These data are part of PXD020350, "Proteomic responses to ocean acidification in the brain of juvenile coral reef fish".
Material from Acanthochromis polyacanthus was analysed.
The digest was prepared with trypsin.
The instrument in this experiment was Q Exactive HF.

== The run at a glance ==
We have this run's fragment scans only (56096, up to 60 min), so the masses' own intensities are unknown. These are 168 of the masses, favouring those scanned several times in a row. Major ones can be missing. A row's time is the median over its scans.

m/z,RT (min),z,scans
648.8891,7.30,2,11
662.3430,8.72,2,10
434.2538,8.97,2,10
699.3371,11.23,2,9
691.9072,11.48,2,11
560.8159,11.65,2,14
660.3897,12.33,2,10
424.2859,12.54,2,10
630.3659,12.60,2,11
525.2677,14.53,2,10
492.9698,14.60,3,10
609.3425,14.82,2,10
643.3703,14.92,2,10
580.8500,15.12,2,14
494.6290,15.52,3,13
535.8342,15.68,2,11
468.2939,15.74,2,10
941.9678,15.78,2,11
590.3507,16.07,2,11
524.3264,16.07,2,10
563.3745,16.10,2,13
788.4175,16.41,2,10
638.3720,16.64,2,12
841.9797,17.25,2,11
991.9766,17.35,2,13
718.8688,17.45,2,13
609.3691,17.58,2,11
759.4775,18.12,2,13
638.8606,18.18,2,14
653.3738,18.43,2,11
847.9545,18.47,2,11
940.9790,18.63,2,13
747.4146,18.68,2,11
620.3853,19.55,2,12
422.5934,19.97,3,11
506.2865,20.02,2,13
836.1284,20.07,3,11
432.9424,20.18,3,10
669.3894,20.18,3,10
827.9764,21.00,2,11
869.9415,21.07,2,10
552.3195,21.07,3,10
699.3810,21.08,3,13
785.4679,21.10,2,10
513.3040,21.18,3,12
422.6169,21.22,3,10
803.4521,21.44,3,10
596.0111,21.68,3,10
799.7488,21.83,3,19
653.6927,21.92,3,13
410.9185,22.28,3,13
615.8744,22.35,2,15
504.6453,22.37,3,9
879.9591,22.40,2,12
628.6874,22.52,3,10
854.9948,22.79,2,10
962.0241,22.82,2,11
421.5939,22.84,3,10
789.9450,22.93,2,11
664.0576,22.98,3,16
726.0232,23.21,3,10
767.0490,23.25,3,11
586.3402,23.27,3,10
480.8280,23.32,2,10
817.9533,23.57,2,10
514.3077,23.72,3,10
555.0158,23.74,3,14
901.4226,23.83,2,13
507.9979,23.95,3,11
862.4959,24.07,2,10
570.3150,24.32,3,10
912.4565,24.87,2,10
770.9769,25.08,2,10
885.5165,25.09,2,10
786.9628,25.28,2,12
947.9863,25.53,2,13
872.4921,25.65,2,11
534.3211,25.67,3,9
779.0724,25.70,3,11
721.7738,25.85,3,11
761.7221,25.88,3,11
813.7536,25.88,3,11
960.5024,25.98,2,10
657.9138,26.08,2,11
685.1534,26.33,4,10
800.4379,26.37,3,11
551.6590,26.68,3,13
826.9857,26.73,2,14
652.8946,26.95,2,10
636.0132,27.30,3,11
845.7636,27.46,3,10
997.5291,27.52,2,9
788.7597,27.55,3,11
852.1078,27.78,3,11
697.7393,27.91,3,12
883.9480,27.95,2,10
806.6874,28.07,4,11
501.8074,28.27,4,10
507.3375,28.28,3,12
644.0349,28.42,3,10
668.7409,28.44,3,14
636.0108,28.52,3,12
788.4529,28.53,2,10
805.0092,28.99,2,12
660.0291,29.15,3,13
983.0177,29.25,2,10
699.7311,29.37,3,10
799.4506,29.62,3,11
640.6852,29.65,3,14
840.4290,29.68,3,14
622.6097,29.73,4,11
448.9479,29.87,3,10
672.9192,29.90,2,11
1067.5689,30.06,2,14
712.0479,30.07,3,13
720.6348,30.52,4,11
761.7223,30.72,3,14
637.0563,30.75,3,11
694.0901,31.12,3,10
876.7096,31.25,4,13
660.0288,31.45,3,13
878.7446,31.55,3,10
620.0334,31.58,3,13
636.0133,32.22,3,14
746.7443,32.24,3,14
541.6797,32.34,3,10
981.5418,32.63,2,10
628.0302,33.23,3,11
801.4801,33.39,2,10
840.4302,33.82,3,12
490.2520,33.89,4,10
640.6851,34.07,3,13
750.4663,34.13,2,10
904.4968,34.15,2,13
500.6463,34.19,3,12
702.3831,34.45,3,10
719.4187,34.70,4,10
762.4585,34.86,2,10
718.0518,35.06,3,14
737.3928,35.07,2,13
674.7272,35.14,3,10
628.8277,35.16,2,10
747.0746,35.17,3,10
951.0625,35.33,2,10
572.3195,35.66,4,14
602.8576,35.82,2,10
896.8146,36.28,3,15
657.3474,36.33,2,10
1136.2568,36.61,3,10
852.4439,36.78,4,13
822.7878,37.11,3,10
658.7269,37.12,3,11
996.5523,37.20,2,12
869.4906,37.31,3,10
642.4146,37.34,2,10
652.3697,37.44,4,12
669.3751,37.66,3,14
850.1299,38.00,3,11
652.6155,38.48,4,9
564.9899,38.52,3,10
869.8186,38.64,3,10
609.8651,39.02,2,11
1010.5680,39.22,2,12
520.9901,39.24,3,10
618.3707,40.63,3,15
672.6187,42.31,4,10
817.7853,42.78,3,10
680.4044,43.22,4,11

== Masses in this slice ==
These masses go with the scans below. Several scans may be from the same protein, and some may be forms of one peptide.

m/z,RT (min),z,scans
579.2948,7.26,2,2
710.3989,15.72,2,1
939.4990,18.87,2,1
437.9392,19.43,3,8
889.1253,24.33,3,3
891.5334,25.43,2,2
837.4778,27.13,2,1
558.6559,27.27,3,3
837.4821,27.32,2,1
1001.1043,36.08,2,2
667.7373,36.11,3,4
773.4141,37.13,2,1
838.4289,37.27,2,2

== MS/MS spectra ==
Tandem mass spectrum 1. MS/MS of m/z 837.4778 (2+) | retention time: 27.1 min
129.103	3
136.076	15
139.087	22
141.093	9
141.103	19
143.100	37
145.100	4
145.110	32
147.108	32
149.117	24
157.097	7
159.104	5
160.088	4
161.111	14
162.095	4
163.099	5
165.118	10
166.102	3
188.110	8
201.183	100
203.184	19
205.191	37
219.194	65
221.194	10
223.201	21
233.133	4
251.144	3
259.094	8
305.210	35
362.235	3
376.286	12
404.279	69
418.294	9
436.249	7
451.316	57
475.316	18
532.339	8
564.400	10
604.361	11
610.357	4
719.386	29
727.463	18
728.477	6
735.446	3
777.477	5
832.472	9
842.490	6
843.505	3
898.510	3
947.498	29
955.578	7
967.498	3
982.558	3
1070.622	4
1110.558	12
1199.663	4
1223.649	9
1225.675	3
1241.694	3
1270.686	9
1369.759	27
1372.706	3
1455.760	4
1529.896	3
Candidates:
1) [+304.2054]-VAEDIDYLK[+304.2054] (very strong, 99%)
Source protein: NADH dehydrogenase [ubiquinone] 1 alpha subcomplex subunit 10, mitochondrial (A0A3Q1EU96)
Marked peaks: 136.08: imm(Y) | 305.21: cleaved tag | 376.29: a1+ | 404.28: b1+ | 451.32: y1+ | 475.32: b2+ | 564.40: y2+ | 604.36: b3+ | 719.39: b4+ | 727.46: y3+ | 832.47: b5+ | 842.49: y4+ | 947.50: b6+ | 955.58: y5+ | 1110.56: b7+ | 1223.65: b8+ | 1270.69: y8+

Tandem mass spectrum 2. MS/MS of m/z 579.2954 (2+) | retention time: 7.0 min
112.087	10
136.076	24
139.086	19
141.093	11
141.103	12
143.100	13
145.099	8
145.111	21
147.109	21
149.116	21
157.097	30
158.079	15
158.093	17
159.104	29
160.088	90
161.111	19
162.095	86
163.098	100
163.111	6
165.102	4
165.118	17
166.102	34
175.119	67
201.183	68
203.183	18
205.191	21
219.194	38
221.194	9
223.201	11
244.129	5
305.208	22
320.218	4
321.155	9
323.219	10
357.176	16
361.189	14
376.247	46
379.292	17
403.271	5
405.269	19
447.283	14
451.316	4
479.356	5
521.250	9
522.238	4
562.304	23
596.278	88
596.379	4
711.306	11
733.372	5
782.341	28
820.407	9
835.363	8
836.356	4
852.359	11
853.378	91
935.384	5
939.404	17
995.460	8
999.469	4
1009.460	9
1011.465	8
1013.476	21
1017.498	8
Candidates:
1) [+304.2054]-AADGNSYR (very strong, 99%)
Source protein: NADH dehydrogenase [ubiquinone] 1 alpha subcomplex subunit 10, mitochondrial (A0A3Q1EU96)
Marked peaks: 112.09: imm(R-NH3) | 136.08: imm(Y) | 158.09: y1-NH3+ | 175.12: y1+ | 321.16: y2-NH3+ | 376.25: b1+ | 447.28: b2+ | 521.25: y4-H2O+ | 522.24: y4-NH3+ | 562.30: b3+ | 596.28: y5+ | 711.31: y6+ | 733.37: b5+ | 782.34: y7+ | 820.41: b6+

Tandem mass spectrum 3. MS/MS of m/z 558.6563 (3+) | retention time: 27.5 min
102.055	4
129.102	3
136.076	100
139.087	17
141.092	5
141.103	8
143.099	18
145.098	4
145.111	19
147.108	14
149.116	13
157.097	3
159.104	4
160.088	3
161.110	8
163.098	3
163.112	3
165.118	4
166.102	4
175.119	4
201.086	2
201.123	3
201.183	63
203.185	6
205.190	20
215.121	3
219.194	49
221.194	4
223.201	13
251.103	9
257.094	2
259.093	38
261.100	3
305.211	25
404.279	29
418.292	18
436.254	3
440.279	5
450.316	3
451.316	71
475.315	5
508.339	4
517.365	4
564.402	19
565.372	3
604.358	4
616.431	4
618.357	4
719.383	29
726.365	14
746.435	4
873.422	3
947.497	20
Same neutral mass as scan 1, in a different charge state and at about the same time. Shared peaks include scan 1's b1+, b2+, b3+, b4+, b6+, y1+ and y2+.
Candidates:
1) [+304.2054]-VAEDIDYLK[+304.2054] (very strong, 99%)
Source protein: NADH dehydrogenase [ubiquinone] 1 alpha subcomplex subunit 10, mitochondrial (A0A3Q1EU96)
Marked peaks: 102.06: imm(E) | 136.08: imm(Y) | 305.21: cleaved tag | 404.28: b1+ | 451.32: y1+ | 475.32: b2+ | 564.40: y2+ | 604.36: b3+ | 719.38: b4+ | 947.50: b6+

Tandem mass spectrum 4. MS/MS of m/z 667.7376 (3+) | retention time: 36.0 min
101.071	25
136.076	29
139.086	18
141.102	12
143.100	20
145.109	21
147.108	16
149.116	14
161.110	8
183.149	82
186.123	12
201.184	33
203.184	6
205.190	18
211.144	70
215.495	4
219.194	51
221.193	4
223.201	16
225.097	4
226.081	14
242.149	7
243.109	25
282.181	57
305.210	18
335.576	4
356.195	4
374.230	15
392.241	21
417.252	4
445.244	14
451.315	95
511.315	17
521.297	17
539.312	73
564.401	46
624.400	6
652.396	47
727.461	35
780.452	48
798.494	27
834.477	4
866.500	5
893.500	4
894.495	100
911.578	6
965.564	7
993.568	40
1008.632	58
Candidates:
1) [+304.2054]-SFLQNVPLAYLK[+304.2054] (very strong, 99%)
Source protein: NADH dehydrogenase [ubiquinone] 1 alpha subcomplex subunit 10, mitochondrial (A0A3Q1EU96)
Marked peaks: 101.07: imm(Q) | 136.08: imm(Y) | 183.15: int PL-CO | 211.14: int PL | 242.15: int LQ | 243.11: int QN | 282.18: int PLA | 305.21: cleaved tag | 392.24: b1+ | 445.24: int PLAY | 451.32: y1+ | 511.32: a2+ | 521.30: b2-H2O+ | 539.31: b2+ | 564.40: y2+ | 624.40: a3+ | 652.40: b3+ | 727.46: y3+ | 780.45: b4+ | 798.49: y4+ | 866.50: a5+ | 894.50: b5+ | 911.58: y5+ | 965.56: a6+ | 993.57: b6+ | 1008.63: y6+

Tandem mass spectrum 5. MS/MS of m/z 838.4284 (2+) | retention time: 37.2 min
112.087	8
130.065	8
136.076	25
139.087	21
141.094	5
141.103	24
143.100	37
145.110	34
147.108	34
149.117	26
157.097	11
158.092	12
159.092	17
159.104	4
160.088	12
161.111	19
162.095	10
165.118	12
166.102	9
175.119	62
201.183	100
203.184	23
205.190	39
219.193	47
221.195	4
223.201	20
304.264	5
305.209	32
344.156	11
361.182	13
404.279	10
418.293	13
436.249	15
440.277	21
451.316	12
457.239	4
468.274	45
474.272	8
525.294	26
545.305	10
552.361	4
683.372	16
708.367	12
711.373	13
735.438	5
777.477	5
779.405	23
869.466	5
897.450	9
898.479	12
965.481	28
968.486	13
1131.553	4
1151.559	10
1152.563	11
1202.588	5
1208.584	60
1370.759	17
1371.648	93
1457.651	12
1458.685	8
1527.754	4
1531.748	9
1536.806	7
Candidates:
1) [+304.2054]-YGWWAYALGER (very strong, 99%)
Source protein: NADH dehydrogenase [ubiquinone] 1 alpha subcomplex subunit 10, mitochondrial (A0A3Q1EU96)
Marked peaks: 112.09: imm(R-NH3) | 136.08: imm(Y) | 158.09: y1-NH3+ | 159.09: imm(W) | 175.12: y1+ | 305.21: cleaved tag | 344.16: y3-NH3+ | 361.18: y3+ | 440.28: a1+ | 457.24: y4-NH3+ | 468.27: b1+ | 474.27: y4+ | 525.29: b2+ | 545.31: y5+ | 683.37: a3+ | 708.37: y6+ | 711.37: b3+ | 779.41: y7+ | 897.45: b4+ | 965.48: y8+ | 968.49: b5+ | 1131.55: b6+ | 1151.56: y9+ | 1152.56: y9+ 13C | 1202.59: b7+ | 1208.58: y10+

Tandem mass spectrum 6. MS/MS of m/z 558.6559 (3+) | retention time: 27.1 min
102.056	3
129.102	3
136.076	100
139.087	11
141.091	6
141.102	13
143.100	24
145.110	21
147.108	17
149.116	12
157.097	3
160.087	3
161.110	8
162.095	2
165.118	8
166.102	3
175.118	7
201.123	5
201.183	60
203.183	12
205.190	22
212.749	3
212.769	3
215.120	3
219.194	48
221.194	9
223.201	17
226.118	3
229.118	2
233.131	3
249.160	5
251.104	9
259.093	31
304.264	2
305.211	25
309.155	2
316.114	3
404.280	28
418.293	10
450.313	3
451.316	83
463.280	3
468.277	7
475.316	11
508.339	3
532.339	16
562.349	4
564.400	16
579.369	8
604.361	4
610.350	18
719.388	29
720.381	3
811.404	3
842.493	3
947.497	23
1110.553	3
The same precursor as scan 3 and at about the same time. The peaks in common include that scan's b1+, b2+, b3+, b4+, b6+, y1+ and y2+.
Candidates:
1) [+304.2054]-VAEDIDYLK[+304.2054] (very strong, 99%)
Source protein: NADH dehydrogenase [ubiquinone] 1 alpha subcomplex subunit 10, mitochondrial (A0A3Q1EU96)
Marked peaks: 102.06: imm(E) | 136.08: imm(Y) | 305.21: cleaved tag | 316.11: int AED | 404.28: b1+ | 451.32: y1+ | 475.32: b2+ | 564.40: y2+ | 604.36: b3+ | 719.39: b4+ | 842.49: y4+ | 947.50: b6+ | 1110.55: b7+

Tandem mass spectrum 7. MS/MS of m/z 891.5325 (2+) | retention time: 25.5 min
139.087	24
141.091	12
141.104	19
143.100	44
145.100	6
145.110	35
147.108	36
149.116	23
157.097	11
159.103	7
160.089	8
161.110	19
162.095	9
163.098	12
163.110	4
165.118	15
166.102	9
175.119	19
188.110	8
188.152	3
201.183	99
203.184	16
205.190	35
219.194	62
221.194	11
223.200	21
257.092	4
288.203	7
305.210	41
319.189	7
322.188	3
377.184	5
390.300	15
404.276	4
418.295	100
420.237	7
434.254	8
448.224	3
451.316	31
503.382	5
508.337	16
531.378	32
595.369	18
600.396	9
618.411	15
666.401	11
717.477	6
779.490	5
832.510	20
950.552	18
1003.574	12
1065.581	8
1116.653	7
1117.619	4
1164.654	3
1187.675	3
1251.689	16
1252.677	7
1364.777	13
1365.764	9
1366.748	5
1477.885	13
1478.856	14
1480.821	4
Candidates:
1) [+304.2054]-IISVDGNLASGK[+304.2054] (very strong, 99%)
Source protein: NADH dehydrogenase [ubiquinone] 1 alpha subcomplex subunit 10, mitochondrial (A0A3Q1EU96)
Marked peaks: 305.21: cleaved tag | 390.30: a1+ | 418.30: b1+ | 451.32: y1+ | 503.38: a2+ | 508.34: y2+ | 531.38: b2+ | 595.37: y3+ | 600.40: b3-H2O+ | 618.41: b3+ | 666.40: y4+ | 717.48: b4+ | 779.49: y5+ | 832.51: b5+ | 950.55: y7+ | 1003.57: b7+ | 1065.58: y8+ | 1116.65: b8+ | 1164.65: y9+ | 1251.69: y10+

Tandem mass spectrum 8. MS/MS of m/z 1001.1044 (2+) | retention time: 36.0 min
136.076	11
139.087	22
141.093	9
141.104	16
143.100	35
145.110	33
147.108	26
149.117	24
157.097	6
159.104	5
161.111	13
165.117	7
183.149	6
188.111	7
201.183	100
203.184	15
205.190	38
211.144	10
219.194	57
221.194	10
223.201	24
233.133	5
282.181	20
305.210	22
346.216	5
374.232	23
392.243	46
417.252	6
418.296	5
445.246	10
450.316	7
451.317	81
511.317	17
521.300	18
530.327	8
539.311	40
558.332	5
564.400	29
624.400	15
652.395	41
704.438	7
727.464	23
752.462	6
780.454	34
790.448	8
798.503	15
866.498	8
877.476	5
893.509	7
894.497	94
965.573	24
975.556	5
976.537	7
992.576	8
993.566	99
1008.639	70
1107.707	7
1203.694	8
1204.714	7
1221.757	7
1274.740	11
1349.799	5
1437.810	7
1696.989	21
Same neutral mass as scan 4, at another charge and at about the same time. Shared peaks include scan 4's b4+, b5+, b6+, y1+, y2+, y3+, y4+ and y6+.
Candidates:
1) [+304.2054]-SFLQNVPLAYLK[+304.2054] (very strong, 99%)
Source protein: NADH dehydrogenase [ubiquinone] 1 alpha subcomplex subunit 10, mitochondrial (A0A3Q1EU96)
Marked peaks: 136.08: imm(Y) | 183.15: int PL-CO | 211.14: int PL | 282.18: int PLA | 305.21: cleaved tag | 392.24: b1+ | 445.25: int PLAY | 451.32: y1+ | 511.32: a2+ | 521.30: b2-H2O+ | 539.31: b2+ | 558.33: int PLAYL | 564.40: y2+ | 624.40: a3+ | 652.40: b3+ | 727.46: y3+ | 752.46: a4+ | 780.45: b4+ | 798.50: y4+ | 866.50: a5+ | 877.48: b5-NH3+ | 894.50: b5+ | 965.57: a6+ | 975.56: b6-H2O+ | 976.54: b6-NH3+ | 993.57: b6+ | 1008.64: y6+ | 1107.71: y7+ | 1203.69: b8+ | 1204.71: y8-NH3+ | 1221.76: y8+ | 1274.74: b9+ | 1349.80: y9+ | 1437.81: b10+

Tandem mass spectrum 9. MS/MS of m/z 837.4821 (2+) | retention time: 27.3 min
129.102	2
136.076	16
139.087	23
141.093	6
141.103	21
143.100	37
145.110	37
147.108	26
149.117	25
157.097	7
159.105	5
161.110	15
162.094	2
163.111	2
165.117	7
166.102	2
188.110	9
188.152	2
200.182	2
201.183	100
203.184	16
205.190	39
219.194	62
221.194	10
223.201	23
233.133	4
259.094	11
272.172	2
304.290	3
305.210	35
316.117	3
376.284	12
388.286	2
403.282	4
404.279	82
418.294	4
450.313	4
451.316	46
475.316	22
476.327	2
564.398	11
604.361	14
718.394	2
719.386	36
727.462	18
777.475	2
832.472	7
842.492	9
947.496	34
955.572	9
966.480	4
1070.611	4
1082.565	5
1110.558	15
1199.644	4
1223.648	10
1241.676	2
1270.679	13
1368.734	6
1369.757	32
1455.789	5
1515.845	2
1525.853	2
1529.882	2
The same neutral mass as scan 3, at another charge and at about the same time. The peaks in common include that scan's b1+, b2+, b3+, b4+, b6+, y1+ and y2+.
Candidates:
1) [+304.2054]-VAEDIDYLK[+304.2054] (very strong, 99%)
Source protein: NADH dehydrogenase [ubiquinone] 1 alpha subcomplex subunit 10, mitochondrial (A0A3Q1EU96)
Marked peaks: 136.08: imm(Y) | 305.21: cleaved tag | 376.28: a1+ | 404.28: b1+ | 451.32: y1+ | 475.32: b2+ | 564.40: y2+ | 604.36: b3+ | 719.39: b4+ | 727.46: y3+ | 832.47: b5+ | 842.49: y4+ | 947.50: b6+ | 955.57: y5+ | 1070.61: y6+ | 1082.57: a7+ | 1110.56: b7+ | 1199.64: y7+ | 1223.65: b8+ | 1270.68: y8+

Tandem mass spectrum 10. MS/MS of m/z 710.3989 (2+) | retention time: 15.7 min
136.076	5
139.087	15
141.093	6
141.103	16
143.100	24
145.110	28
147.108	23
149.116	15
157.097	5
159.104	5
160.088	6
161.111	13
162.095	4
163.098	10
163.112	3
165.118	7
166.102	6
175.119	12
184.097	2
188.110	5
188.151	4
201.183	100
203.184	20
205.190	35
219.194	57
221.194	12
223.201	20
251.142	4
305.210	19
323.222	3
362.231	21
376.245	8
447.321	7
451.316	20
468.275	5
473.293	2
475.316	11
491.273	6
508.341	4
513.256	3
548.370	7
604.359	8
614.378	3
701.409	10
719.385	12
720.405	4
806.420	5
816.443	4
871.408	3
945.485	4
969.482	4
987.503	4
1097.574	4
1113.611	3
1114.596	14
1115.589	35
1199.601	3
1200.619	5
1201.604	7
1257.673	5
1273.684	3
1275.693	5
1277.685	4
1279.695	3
Candidates:
1) [+304.2054]-GIEDSYK[+304.2054] (very strong, 99%)
Source protein: NADH dehydrogenase [ubiquinone] 1 alpha subcomplex subunit 10, mitochondrial (A0A3Q1EU96)
Marked peaks: 136.08: imm(Y) | 305.21: cleaved tag | 362.23: b1+ | 447.32: a2+ | 451.32: y1+ | 475.32: b2+ | 604.36: b3+ | 614.38: y2+ | 701.41: y3+ | 719.39: b4+ | 806.42: b5+ | 816.44: y4+ | 945.49: y5+ | 969.48: b6+

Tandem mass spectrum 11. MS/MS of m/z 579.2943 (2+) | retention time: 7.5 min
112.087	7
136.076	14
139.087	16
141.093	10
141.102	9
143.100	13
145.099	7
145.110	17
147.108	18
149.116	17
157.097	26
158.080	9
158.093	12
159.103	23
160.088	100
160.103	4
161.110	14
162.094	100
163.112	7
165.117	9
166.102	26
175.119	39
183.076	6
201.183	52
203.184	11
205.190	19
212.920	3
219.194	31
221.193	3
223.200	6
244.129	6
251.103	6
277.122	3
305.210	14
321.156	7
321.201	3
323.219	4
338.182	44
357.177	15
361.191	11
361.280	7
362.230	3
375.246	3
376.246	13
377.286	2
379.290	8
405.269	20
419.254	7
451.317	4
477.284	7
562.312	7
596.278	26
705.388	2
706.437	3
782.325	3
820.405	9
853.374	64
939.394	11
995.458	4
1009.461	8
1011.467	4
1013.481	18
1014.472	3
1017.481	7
The same precursor as scan 2 and at about the same time. The peaks in common include scan 2's b1+, b3+, b6+, y1+ and y5+.
Candidates:
1) [+304.2054]-AADGNSYR (strong, 95%)
Source protein: NADH dehydrogenase [ubiquinone] 1 alpha subcomplex subunit 10, mitochondrial (A0A3Q1EU96)
Marked peaks: 112.09: imm(R-NH3) | 136.08: imm(Y) | 158.09: y1-NH3+ | 175.12: y1+ | 305.21: cleaved tag | 321.16: y2-NH3+ | 338.18: y2+ | 376.25: b1+ | 562.31: b3+ | 596.28: y5+ | 820.41: b6+

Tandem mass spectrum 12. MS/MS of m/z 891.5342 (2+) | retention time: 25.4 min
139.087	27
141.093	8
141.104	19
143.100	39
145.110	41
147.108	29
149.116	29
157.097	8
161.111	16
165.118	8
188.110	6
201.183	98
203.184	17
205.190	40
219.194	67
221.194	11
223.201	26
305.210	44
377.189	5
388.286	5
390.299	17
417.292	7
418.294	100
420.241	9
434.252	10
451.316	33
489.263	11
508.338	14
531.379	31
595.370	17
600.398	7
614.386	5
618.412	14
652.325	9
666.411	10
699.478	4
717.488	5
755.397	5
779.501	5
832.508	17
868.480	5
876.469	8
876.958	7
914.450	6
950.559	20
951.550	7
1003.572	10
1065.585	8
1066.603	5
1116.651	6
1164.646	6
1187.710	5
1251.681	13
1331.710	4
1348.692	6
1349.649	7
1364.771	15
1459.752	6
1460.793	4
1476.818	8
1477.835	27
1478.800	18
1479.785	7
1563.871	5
Same precursor as scan 7 and at about the same time. The peaks in common include that scan's y2+, y3+, y4+, y5+, y7+, y8+, y9+ and y10+.
Candidates:
1) [+304.2054]-IISVDGNLASGK[+304.2054] (very strong, 99%)
Source protein: NADH dehydrogenase [ubiquinone] 1 alpha subcomplex subunit 10, mitochondrial (A0A3Q1EU96)
Marked peaks: 305.21: cleaved tag | 390.30: a1+ | 418.29: b1+ | 451.32: y1+ | 508.34: y2+ | 531.38: b2+ | 595.37: y3+ | 600.40: b3-H2O+ | 618.41: b3+ | 666.41: y4+ | 699.48: b4-H2O+ | 717.49: b4+ | 779.50: y5+ | 832.51: b5+ | 950.56: y7+ | 1003.57: b7+ | 1065.59: y8+ | 1116.65: b8+ | 1164.65: y9+ | 1187.71: b9+ | 1251.68: y10+ | 1364.77: y11+

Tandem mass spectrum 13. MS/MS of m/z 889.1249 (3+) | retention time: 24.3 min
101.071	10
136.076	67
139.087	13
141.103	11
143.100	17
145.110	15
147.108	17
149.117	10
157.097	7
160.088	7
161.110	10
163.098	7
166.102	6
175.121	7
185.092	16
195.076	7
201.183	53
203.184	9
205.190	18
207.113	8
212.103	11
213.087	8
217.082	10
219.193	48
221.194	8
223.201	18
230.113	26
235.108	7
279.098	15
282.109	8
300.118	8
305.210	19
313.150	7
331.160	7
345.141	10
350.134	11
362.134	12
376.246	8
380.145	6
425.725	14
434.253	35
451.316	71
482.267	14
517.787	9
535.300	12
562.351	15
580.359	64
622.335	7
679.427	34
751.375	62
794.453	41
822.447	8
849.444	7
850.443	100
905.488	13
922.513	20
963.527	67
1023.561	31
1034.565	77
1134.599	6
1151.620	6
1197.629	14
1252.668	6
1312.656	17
Candidates:
1) [+304.2054]-ETSEVLAYDTTQTQDVEK[+304.2054] (very strong, 99%)
Source protein: NADH dehydrogenase [ubiquinone] 1 alpha subcomplex subunit 10, mitochondrial (A0A3Q1EU96)
Marked peaks: 101.07: imm(Q) | 136.08: imm(Y) | 207.11: int AY-CO | 212.10: int TQ-H2O | 217.08: int SE | 230.11: int TQ | 235.11: int AY | 279.10: int YD | 305.21: cleaved tag | 313.15: int TTQ-H2O | 331.16: int TTQ | 345.14: int TQD | 350.13: int AYD | 362.13: int YDT-H2O | 380.15: int YDT | 434.25: b1+ | 451.32: y1+ | 535.30: b2+ | 562.35: y2-H2O+ | 580.36: y2+ | 622.34: b3+ | 679.43: y3+ | 751.38: b4+ | 794.45: y4+ | 822.45: a5+ | 850.44: b5+ | 905.49: y5-NH3+ | 922.51: y5+ | 963.53: b6+ | 1023.56: y6+ | 1034.57: b7+ | 1134.60: y7-NH3+ | 1151.62: y7+ | 1197.63: b8+ | 1252.67: y8+ | 1312.66: b9+

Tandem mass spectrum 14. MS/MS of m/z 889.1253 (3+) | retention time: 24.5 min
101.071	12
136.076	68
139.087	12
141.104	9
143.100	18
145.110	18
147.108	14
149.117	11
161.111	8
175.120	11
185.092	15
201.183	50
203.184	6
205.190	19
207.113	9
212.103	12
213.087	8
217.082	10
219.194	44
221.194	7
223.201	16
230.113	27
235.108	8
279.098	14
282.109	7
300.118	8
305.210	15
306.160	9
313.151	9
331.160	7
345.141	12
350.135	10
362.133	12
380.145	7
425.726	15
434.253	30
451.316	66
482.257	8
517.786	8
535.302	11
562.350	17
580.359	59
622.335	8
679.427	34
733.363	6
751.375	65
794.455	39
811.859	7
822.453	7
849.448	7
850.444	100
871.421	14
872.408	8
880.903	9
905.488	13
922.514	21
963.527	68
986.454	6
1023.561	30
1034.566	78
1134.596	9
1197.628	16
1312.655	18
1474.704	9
The same precursor as scan 13 and at about the same time. Shared peaks include scan 13's b8+, b9+, y1+, y2+, y3+, y4+, y5+ and y6+.
Candidates:
1) [+304.2054]-ETSEVLAYDTTQTQDVEK[+304.2054] (very strong, 99%)
Source protein: NADH dehydrogenase [ubiquinone] 1 alpha subcomplex subunit 10, mitochondrial (A0A3Q1EU96)
Marked peaks: 101.07: imm(Q) | 136.08: imm(Y) | 207.11: int AY-CO | 212.10: int TQ-H2O | 217.08: int SE | 230.11: int TQ | 235.11: int AY | 279.10: int YD | 305.21: cleaved tag | 313.15: int TTQ-H2O | 331.16: int TTQ | 345.14: int TQD | 350.14: int AYD | 362.13: int YDT-H2O | 380.15: int YDT | 434.25: b1+ | 451.32: y1+ | 535.30: b2+ | 562.35: y2-H2O+ | 580.36: y2+ | 622.34: b3+ | 679.43: y3+ | 733.36: b4-H2O+ | 751.38: b4+ | 794.46: y4+ | 822.45: a5+ | 850.44: b5+ | 905.49: y5-NH3+ | 922.51: y5+ | 963.53: b6+ | 1023.56: y6+ | 1034.57: b7+ | 1134.60: y7-NH3+ | 1197.63: b8+ | 1312.66: b9+

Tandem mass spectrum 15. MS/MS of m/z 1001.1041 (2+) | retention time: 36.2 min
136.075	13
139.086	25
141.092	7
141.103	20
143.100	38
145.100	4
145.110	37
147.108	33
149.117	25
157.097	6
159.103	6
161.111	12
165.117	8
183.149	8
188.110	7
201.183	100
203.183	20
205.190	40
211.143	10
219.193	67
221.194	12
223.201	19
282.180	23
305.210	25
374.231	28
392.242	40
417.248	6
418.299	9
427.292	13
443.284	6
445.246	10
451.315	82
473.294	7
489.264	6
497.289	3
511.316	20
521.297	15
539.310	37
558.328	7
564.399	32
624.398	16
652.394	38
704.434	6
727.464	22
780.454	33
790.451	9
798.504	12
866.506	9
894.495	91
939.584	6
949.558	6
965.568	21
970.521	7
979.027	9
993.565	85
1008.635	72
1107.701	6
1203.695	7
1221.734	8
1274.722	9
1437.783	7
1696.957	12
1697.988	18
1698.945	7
Same precursor as scan 8 and at about the same time. Shared peaks include that scan's b10+, y1+, y2+, y3+, y4+, y6+, y7+ and y8+.
Candidates:
1) [+304.2054]-SFLQNVPLAYLK[+304.2054] (very strong, 99%)
Source protein: NADH dehydrogenase [ubiquinone] 1 alpha subcomplex subunit 10, mitochondrial (A0A3Q1EU96)
Marked peaks: 136.08: imm(Y) | 183.15: int PL-CO | 211.14: int PL | 282.18: int PLA | 305.21: cleaved tag | 392.24: b1+ | 451.32: y1+ | 511.32: a2+ | 521.30: b2-H2O+ | 539.31: b2+ | 558.33: int PLAYL | 564.40: y2+ | 624.40: a3+ | 652.39: b3+ | 727.46: y3+ | 780.45: b4+ | 798.50: y4+ | 894.50: b5+ | 965.57: a6+ | 993.57: b6+ | 1008.64: y6+ | 1107.70: y7+ | 1203.70: b8+ | 1221.73: y8+ | 1274.72: b9+ | 1437.78: b10+

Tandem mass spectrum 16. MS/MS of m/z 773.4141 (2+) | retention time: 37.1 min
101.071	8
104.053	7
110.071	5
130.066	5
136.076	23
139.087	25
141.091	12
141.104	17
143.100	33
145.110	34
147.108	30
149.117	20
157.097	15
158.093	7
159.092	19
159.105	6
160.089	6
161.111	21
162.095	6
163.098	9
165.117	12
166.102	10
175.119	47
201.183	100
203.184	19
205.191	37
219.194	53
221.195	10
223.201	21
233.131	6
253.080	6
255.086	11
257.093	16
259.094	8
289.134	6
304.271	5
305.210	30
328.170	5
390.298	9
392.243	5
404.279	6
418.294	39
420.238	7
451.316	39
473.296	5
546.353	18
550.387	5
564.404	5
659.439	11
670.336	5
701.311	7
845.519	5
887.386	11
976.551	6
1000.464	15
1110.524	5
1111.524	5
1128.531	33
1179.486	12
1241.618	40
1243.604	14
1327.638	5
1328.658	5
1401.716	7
Candidates:
1) [+304.2054]-LQLWMYTMR (very strong, 99%)
Source protein: NADH dehydrogenase [ubiquinone] 1 alpha subcomplex subunit 10, mitochondrial (A0A3Q1EU96)
Marked peaks: 101.07: imm(Q) | 104.05: imm(M) | 136.08: imm(Y) | 158.09: y1-NH3+ | 159.09: imm(W) | 175.12: y1+ | 289.13: y2-NH3+ | 305.21: cleaved tag | 390.30: a1+ | 418.29: b1+ | 546.35: b2+ | 659.44: b3+ | 701.31: y5+ | 845.52: b4+ | 887.39: y6+ | 976.55: b5+ | 1000.46: y7+ | 1110.52: y8-H2O+ | 1111.52: y8-H2O+ 13C | 1128.53: y8+

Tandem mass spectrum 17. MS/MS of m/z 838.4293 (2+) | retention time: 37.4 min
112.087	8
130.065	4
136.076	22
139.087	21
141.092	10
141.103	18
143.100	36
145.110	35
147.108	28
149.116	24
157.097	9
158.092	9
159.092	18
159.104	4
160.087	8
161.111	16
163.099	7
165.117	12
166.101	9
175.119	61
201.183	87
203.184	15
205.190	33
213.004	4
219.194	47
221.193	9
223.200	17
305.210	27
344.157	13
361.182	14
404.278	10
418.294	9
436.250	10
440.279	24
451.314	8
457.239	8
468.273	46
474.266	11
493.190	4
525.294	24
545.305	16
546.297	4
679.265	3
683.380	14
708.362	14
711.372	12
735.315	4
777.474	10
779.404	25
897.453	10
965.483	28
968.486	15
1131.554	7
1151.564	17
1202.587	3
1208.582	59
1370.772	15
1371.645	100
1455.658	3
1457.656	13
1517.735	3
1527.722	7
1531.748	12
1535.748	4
Same precursor as scan 5 and at about the same time. Shared peaks include scan 5's y3+, y4+, y5+, y6+, y7+, y8+, y9+ and y10+.
Candidates:
1) [+304.2054]-YGWWAYALGER (very strong, 99%)
Source protein: NADH dehydrogenase [ubiquinone] 1 alpha subcomplex subunit 10, mitochondrial (A0A3Q1EU96)
Marked peaks: 112.09: imm(R-NH3) | 136.08: imm(Y) | 158.09: y1-NH3+ | 159.09: imm(W) | 175.12: y1+ | 305.21: cleaved tag | 344.16: y3-NH3+ | 361.18: y3+ | 440.28: a1+ | 457.24: y4-NH3+ | 468.27: b1+ | 474.27: y4+ | 525.29: b2+ | 545.31: y5+ | 683.38: a3+ | 708.36: y6+ | 711.37: b3+ | 779.40: y7+ | 897.45: b4+ | 965.48: y8+ | 968.49: b5+ | 1131.55: b6+ | 1151.56: y9+ | 1202.59: b7+ | 1208.58: y10+

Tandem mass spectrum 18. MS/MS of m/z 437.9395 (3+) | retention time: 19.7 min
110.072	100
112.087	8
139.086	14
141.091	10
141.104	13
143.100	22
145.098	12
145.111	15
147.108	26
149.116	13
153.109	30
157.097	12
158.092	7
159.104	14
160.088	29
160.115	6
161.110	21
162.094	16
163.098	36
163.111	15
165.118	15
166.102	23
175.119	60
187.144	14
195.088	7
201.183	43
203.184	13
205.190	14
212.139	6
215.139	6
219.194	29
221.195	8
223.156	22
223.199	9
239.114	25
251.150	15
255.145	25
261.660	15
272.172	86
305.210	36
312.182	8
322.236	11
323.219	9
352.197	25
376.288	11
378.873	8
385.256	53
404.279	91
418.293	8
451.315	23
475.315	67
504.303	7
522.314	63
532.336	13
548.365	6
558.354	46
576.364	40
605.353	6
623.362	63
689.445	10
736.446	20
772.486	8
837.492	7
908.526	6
Candidates:
1) [+304.2054]-VATLTHIPR (very strong, 99%)
Source protein: NADH dehydrogenase [ubiquinone] 1 alpha subcomplex subunit 10, mitochondrial (A0A3Q1EU96)
Marked peaks: 110.07: imm(H) | 112.09: imm(R-NH3) | 158.09: y1-NH3+ | 175.12: y1+ | 187.14: int TL-CO | 215.14: int TL | 223.16: int HI-CO | 239.11: int TH | 251.15: int HI | 255.15: y2-NH3+ | 261.66: y4++ | 272.17: y2+ | 305.21: cleaved tag | 312.18: y5++ | 352.20: int LTH | 376.29: a1+ | 385.26: y3+ | 404.28: b1+ | 475.32: b2+ | 504.30: y4-H2O+ | 522.31: y4+ | 548.37: a3+ | 558.35: b3-H2O+ | 576.36: b3+ | 605.35: y5-H2O+ | 623.36: y5+ | 689.45: b4+ | 736.45: y6+ | 772.49: b5-H2O+ | 837.49: y7+ | 908.53: y8+

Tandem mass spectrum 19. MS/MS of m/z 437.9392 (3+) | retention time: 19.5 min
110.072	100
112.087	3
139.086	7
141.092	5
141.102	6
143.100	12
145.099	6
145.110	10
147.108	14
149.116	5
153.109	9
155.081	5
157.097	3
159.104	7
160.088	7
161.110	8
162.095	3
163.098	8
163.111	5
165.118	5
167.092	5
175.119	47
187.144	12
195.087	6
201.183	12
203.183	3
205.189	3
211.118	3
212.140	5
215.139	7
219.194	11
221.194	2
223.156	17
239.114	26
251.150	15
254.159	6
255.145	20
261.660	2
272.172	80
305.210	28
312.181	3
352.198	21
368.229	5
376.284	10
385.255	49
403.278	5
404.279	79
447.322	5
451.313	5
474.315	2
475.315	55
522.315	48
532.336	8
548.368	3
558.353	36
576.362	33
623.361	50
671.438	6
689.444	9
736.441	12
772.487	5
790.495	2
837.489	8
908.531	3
Same precursor as scan 18 and at about the same time. Shared peaks include scan 18's y3+, y4+, y4++, y5+, y5++, y6+, y7+ and y8+.
Candidates:
1) [+304.2054]-VATLTHIPR (very strong, 99%)
Source protein: NADH dehydrogenase [ubiquinone] 1 alpha subcomplex subunit 10, mitochondrial (A0A3Q1EU96)
Marked peaks: 110.07: imm(H) | 112.09: imm(R-NH3) | 175.12: y1+ | 187.14: int TL-CO | 211.12: int TH-CO | 215.14: int TL | 223.16: int HI-CO | 239.11: int TH | 251.15: int HI | 254.16: y2-H2O+ | 255.15: y2-NH3+ | 261.66: y4++ | 272.17: y2+ | 305.21: cleaved tag | 312.18: y5++ | 352.20: int LTH | 368.23: y3-NH3+ | 376.28: a1+ | 385.26: y3+ | 404.28: b1+ | 447.32: a2+ | 475.32: b2+ | 522.32: y4+ | 548.37: a3+ | 558.35: b3-H2O+ | 576.36: b3+ | 623.36: y5+ | 671.44: b4-H2O+ | 689.44: b4+ | 736.44: y6+ | 772.49: b5-H2O+ | 790.50: b5+ | 837.49: y7+ | 908.53: y8+

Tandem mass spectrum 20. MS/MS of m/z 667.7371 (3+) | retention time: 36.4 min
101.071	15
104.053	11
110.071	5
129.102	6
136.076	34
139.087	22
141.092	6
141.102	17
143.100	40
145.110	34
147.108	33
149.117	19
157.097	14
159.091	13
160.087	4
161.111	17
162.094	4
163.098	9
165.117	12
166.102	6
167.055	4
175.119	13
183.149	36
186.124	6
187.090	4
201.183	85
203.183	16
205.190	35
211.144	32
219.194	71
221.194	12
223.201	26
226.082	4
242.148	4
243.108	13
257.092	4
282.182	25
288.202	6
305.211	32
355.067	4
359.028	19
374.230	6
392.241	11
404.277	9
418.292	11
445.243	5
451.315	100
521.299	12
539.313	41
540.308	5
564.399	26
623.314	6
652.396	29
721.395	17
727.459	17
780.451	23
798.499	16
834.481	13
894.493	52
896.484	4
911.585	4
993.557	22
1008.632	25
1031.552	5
The same precursor as scan 4 and at about the same time. Recurring here: scan 4's b5+, b6+, y1+, y2+, y3+, y4+, y5+ and y6+.
Candidates:
1) [+304.2054]-SFLQNVPLAYLK[+304.2054] (very strong, 99%)
Source protein: NADH dehydrogenase [ubiquinone] 1 alpha subcomplex subunit 10, mitochondrial (A0A3Q1EU96)
Marked peaks: 101.07: imm(Q) | 136.08: imm(Y) | 282.18: int PLA | 305.21: cleaved tag | 392.24: b1+ | 445.24: int PLAY | 451.32: y1+ | 521.30: b2-H2O+ | 539.31: b2+ | 564.40: y2+ | 652.40: b3+ | 727.46: y3+ | 780.45: b4+ | 798.50: y4+ | 894.49: b5+ | 911.59: y5+ | 993.56: b6+ | 1008.63: y6+

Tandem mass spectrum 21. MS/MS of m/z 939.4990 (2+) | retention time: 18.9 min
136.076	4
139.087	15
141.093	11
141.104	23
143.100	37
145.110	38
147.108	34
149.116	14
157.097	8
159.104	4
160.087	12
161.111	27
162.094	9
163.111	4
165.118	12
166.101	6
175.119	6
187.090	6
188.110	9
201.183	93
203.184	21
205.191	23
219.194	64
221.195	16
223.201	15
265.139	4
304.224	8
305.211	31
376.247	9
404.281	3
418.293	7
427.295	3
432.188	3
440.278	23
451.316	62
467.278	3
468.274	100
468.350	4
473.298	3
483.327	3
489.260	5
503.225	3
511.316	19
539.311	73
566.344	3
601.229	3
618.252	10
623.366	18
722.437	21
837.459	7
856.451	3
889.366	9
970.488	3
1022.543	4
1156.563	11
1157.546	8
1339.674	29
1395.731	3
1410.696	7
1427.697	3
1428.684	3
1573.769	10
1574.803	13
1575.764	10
Candidates:
1) [+304.2054]-YAPGYNADVGDK[+304.2054] (very strong, 99%)
Source protein: NADH dehydrogenase [ubiquinone] 1 alpha subcomplex subunit 10, mitochondrial (A0A3Q1EU96)
Marked peaks: 136.08: imm(Y) | 305.21: cleaved tag | 432.19: int PGYN | 440.28: a1+ | 451.32: y1+ | 468.27: b1+ | 503.23: int PGYNA | 511.32: a2+ | 539.31: b2+ | 566.34: y2+ | 618.25: int PGYNAD | 623.37: y3+ | 722.44: y4+ | 837.46: y5+ | 856.45: b5+ | 970.49: b6+ | 1022.54: y7+ | 1156.56: b8+ | 1339.67: y10+ | 1410.70: y11+

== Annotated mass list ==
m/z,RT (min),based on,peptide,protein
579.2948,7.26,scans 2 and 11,[+304.2054]-AADGNSYR,"NADH dehydrogenase [ubiquinone] 1 alpha subcomplex subunit 10, mitochondrial (A0A3Q1EU96)"
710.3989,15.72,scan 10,[+304.2054]-GIEDSYK[+304.2054],"NADH dehydrogenase [ubiquinone] 1 alpha subcomplex subunit 10, mitochondrial (A0A3Q1EU96)"
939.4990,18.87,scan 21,[+304.2054]-YAPGYNADVGDK[+304.2054],"NADH dehydrogenase [ubiquinone] 1 alpha subcomplex subunit 10, mitochondrial (A0A3Q1EU96)"
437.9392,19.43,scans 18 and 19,[+304.2054]-VATLTHIPR,"NADH dehydrogenase [ubiquinone] 1 alpha subcomplex subunit 10, mitochondrial (A0A3Q1EU96)"
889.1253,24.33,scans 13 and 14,[+304.2054]-ETSEVLAYDTTQTQDVEK[+304.2054],"NADH dehydrogenase [ubiquinone] 1 alpha subcomplex subunit 10, mitochondrial (A0A3Q1EU96)"
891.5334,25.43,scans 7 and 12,[+304.2054]-IISVDGNLASGK[+304.2054],"NADH dehydrogenase [ubiquinone] 1 alpha subcomplex subunit 10, mitochondrial (A0A3Q1EU96)"
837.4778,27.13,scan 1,[+304.2054]-VAEDIDYLK[+304.2054],"NADH dehydrogenase [ubiquinone] 1 alpha subcomplex subunit 10, mitochondrial (A0A3Q1EU96)"
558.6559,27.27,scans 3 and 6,[+304.2054]-VAEDIDYLK[+304.2054],"NADH dehydrogenase [ubiquinone] 1 alpha subcomplex subunit 10, mitochondrial (A0A3Q1EU96)"
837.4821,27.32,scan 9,[+304.2054]-VAEDIDYLK[+304.2054],"NADH dehydrogenase [ubiquinone] 1 alpha subcomplex subunit 10, mitochondrial (A0A3Q1EU96)"
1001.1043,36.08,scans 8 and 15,[+304.2054]-SFLQNVPLAYLK[+304.2054],"NADH dehydrogenase [ubiquinone] 1 alpha subcomplex subunit 10, mitochondrial (A0A3Q1EU96)"
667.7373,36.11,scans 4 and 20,[+304.2054]-SFLQNVPLAYLK[+304.2054],"NADH dehydrogenase [ubiquinone] 1 alpha subcomplex subunit 10, mitochondrial (A0A3Q1EU96)"
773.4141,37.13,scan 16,[+304.2054]-LQLWMYTMR,"NADH dehydrogenase [ubiquinone] 1 alpha subcomplex subunit 10, mitochondrial (A0A3Q1EU96)"
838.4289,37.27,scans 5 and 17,[+304.2054]-YGWWAYALGER,"NADH dehydrogenase [ubiquinone] 1 alpha subcomplex subunit 10, mitochondrial (A0A3Q1EU96)"

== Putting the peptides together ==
- Scans 1, 2, 3, 4, 5, 6, 7, 8, 9, 10, 11, 12, 13, 14, 15, 16, 17, 18, 19, 20 and 21: 10 peptides of NADH dehydrogenase [ubiquinone] 1 alpha subcomplex subunit 10, mitochondrial (A0A3Q1EU96). These scans cover residues 38-48, 59-70, 123-139, 224-242, 251-277, 304-312 and 339-350 of its 355 residues.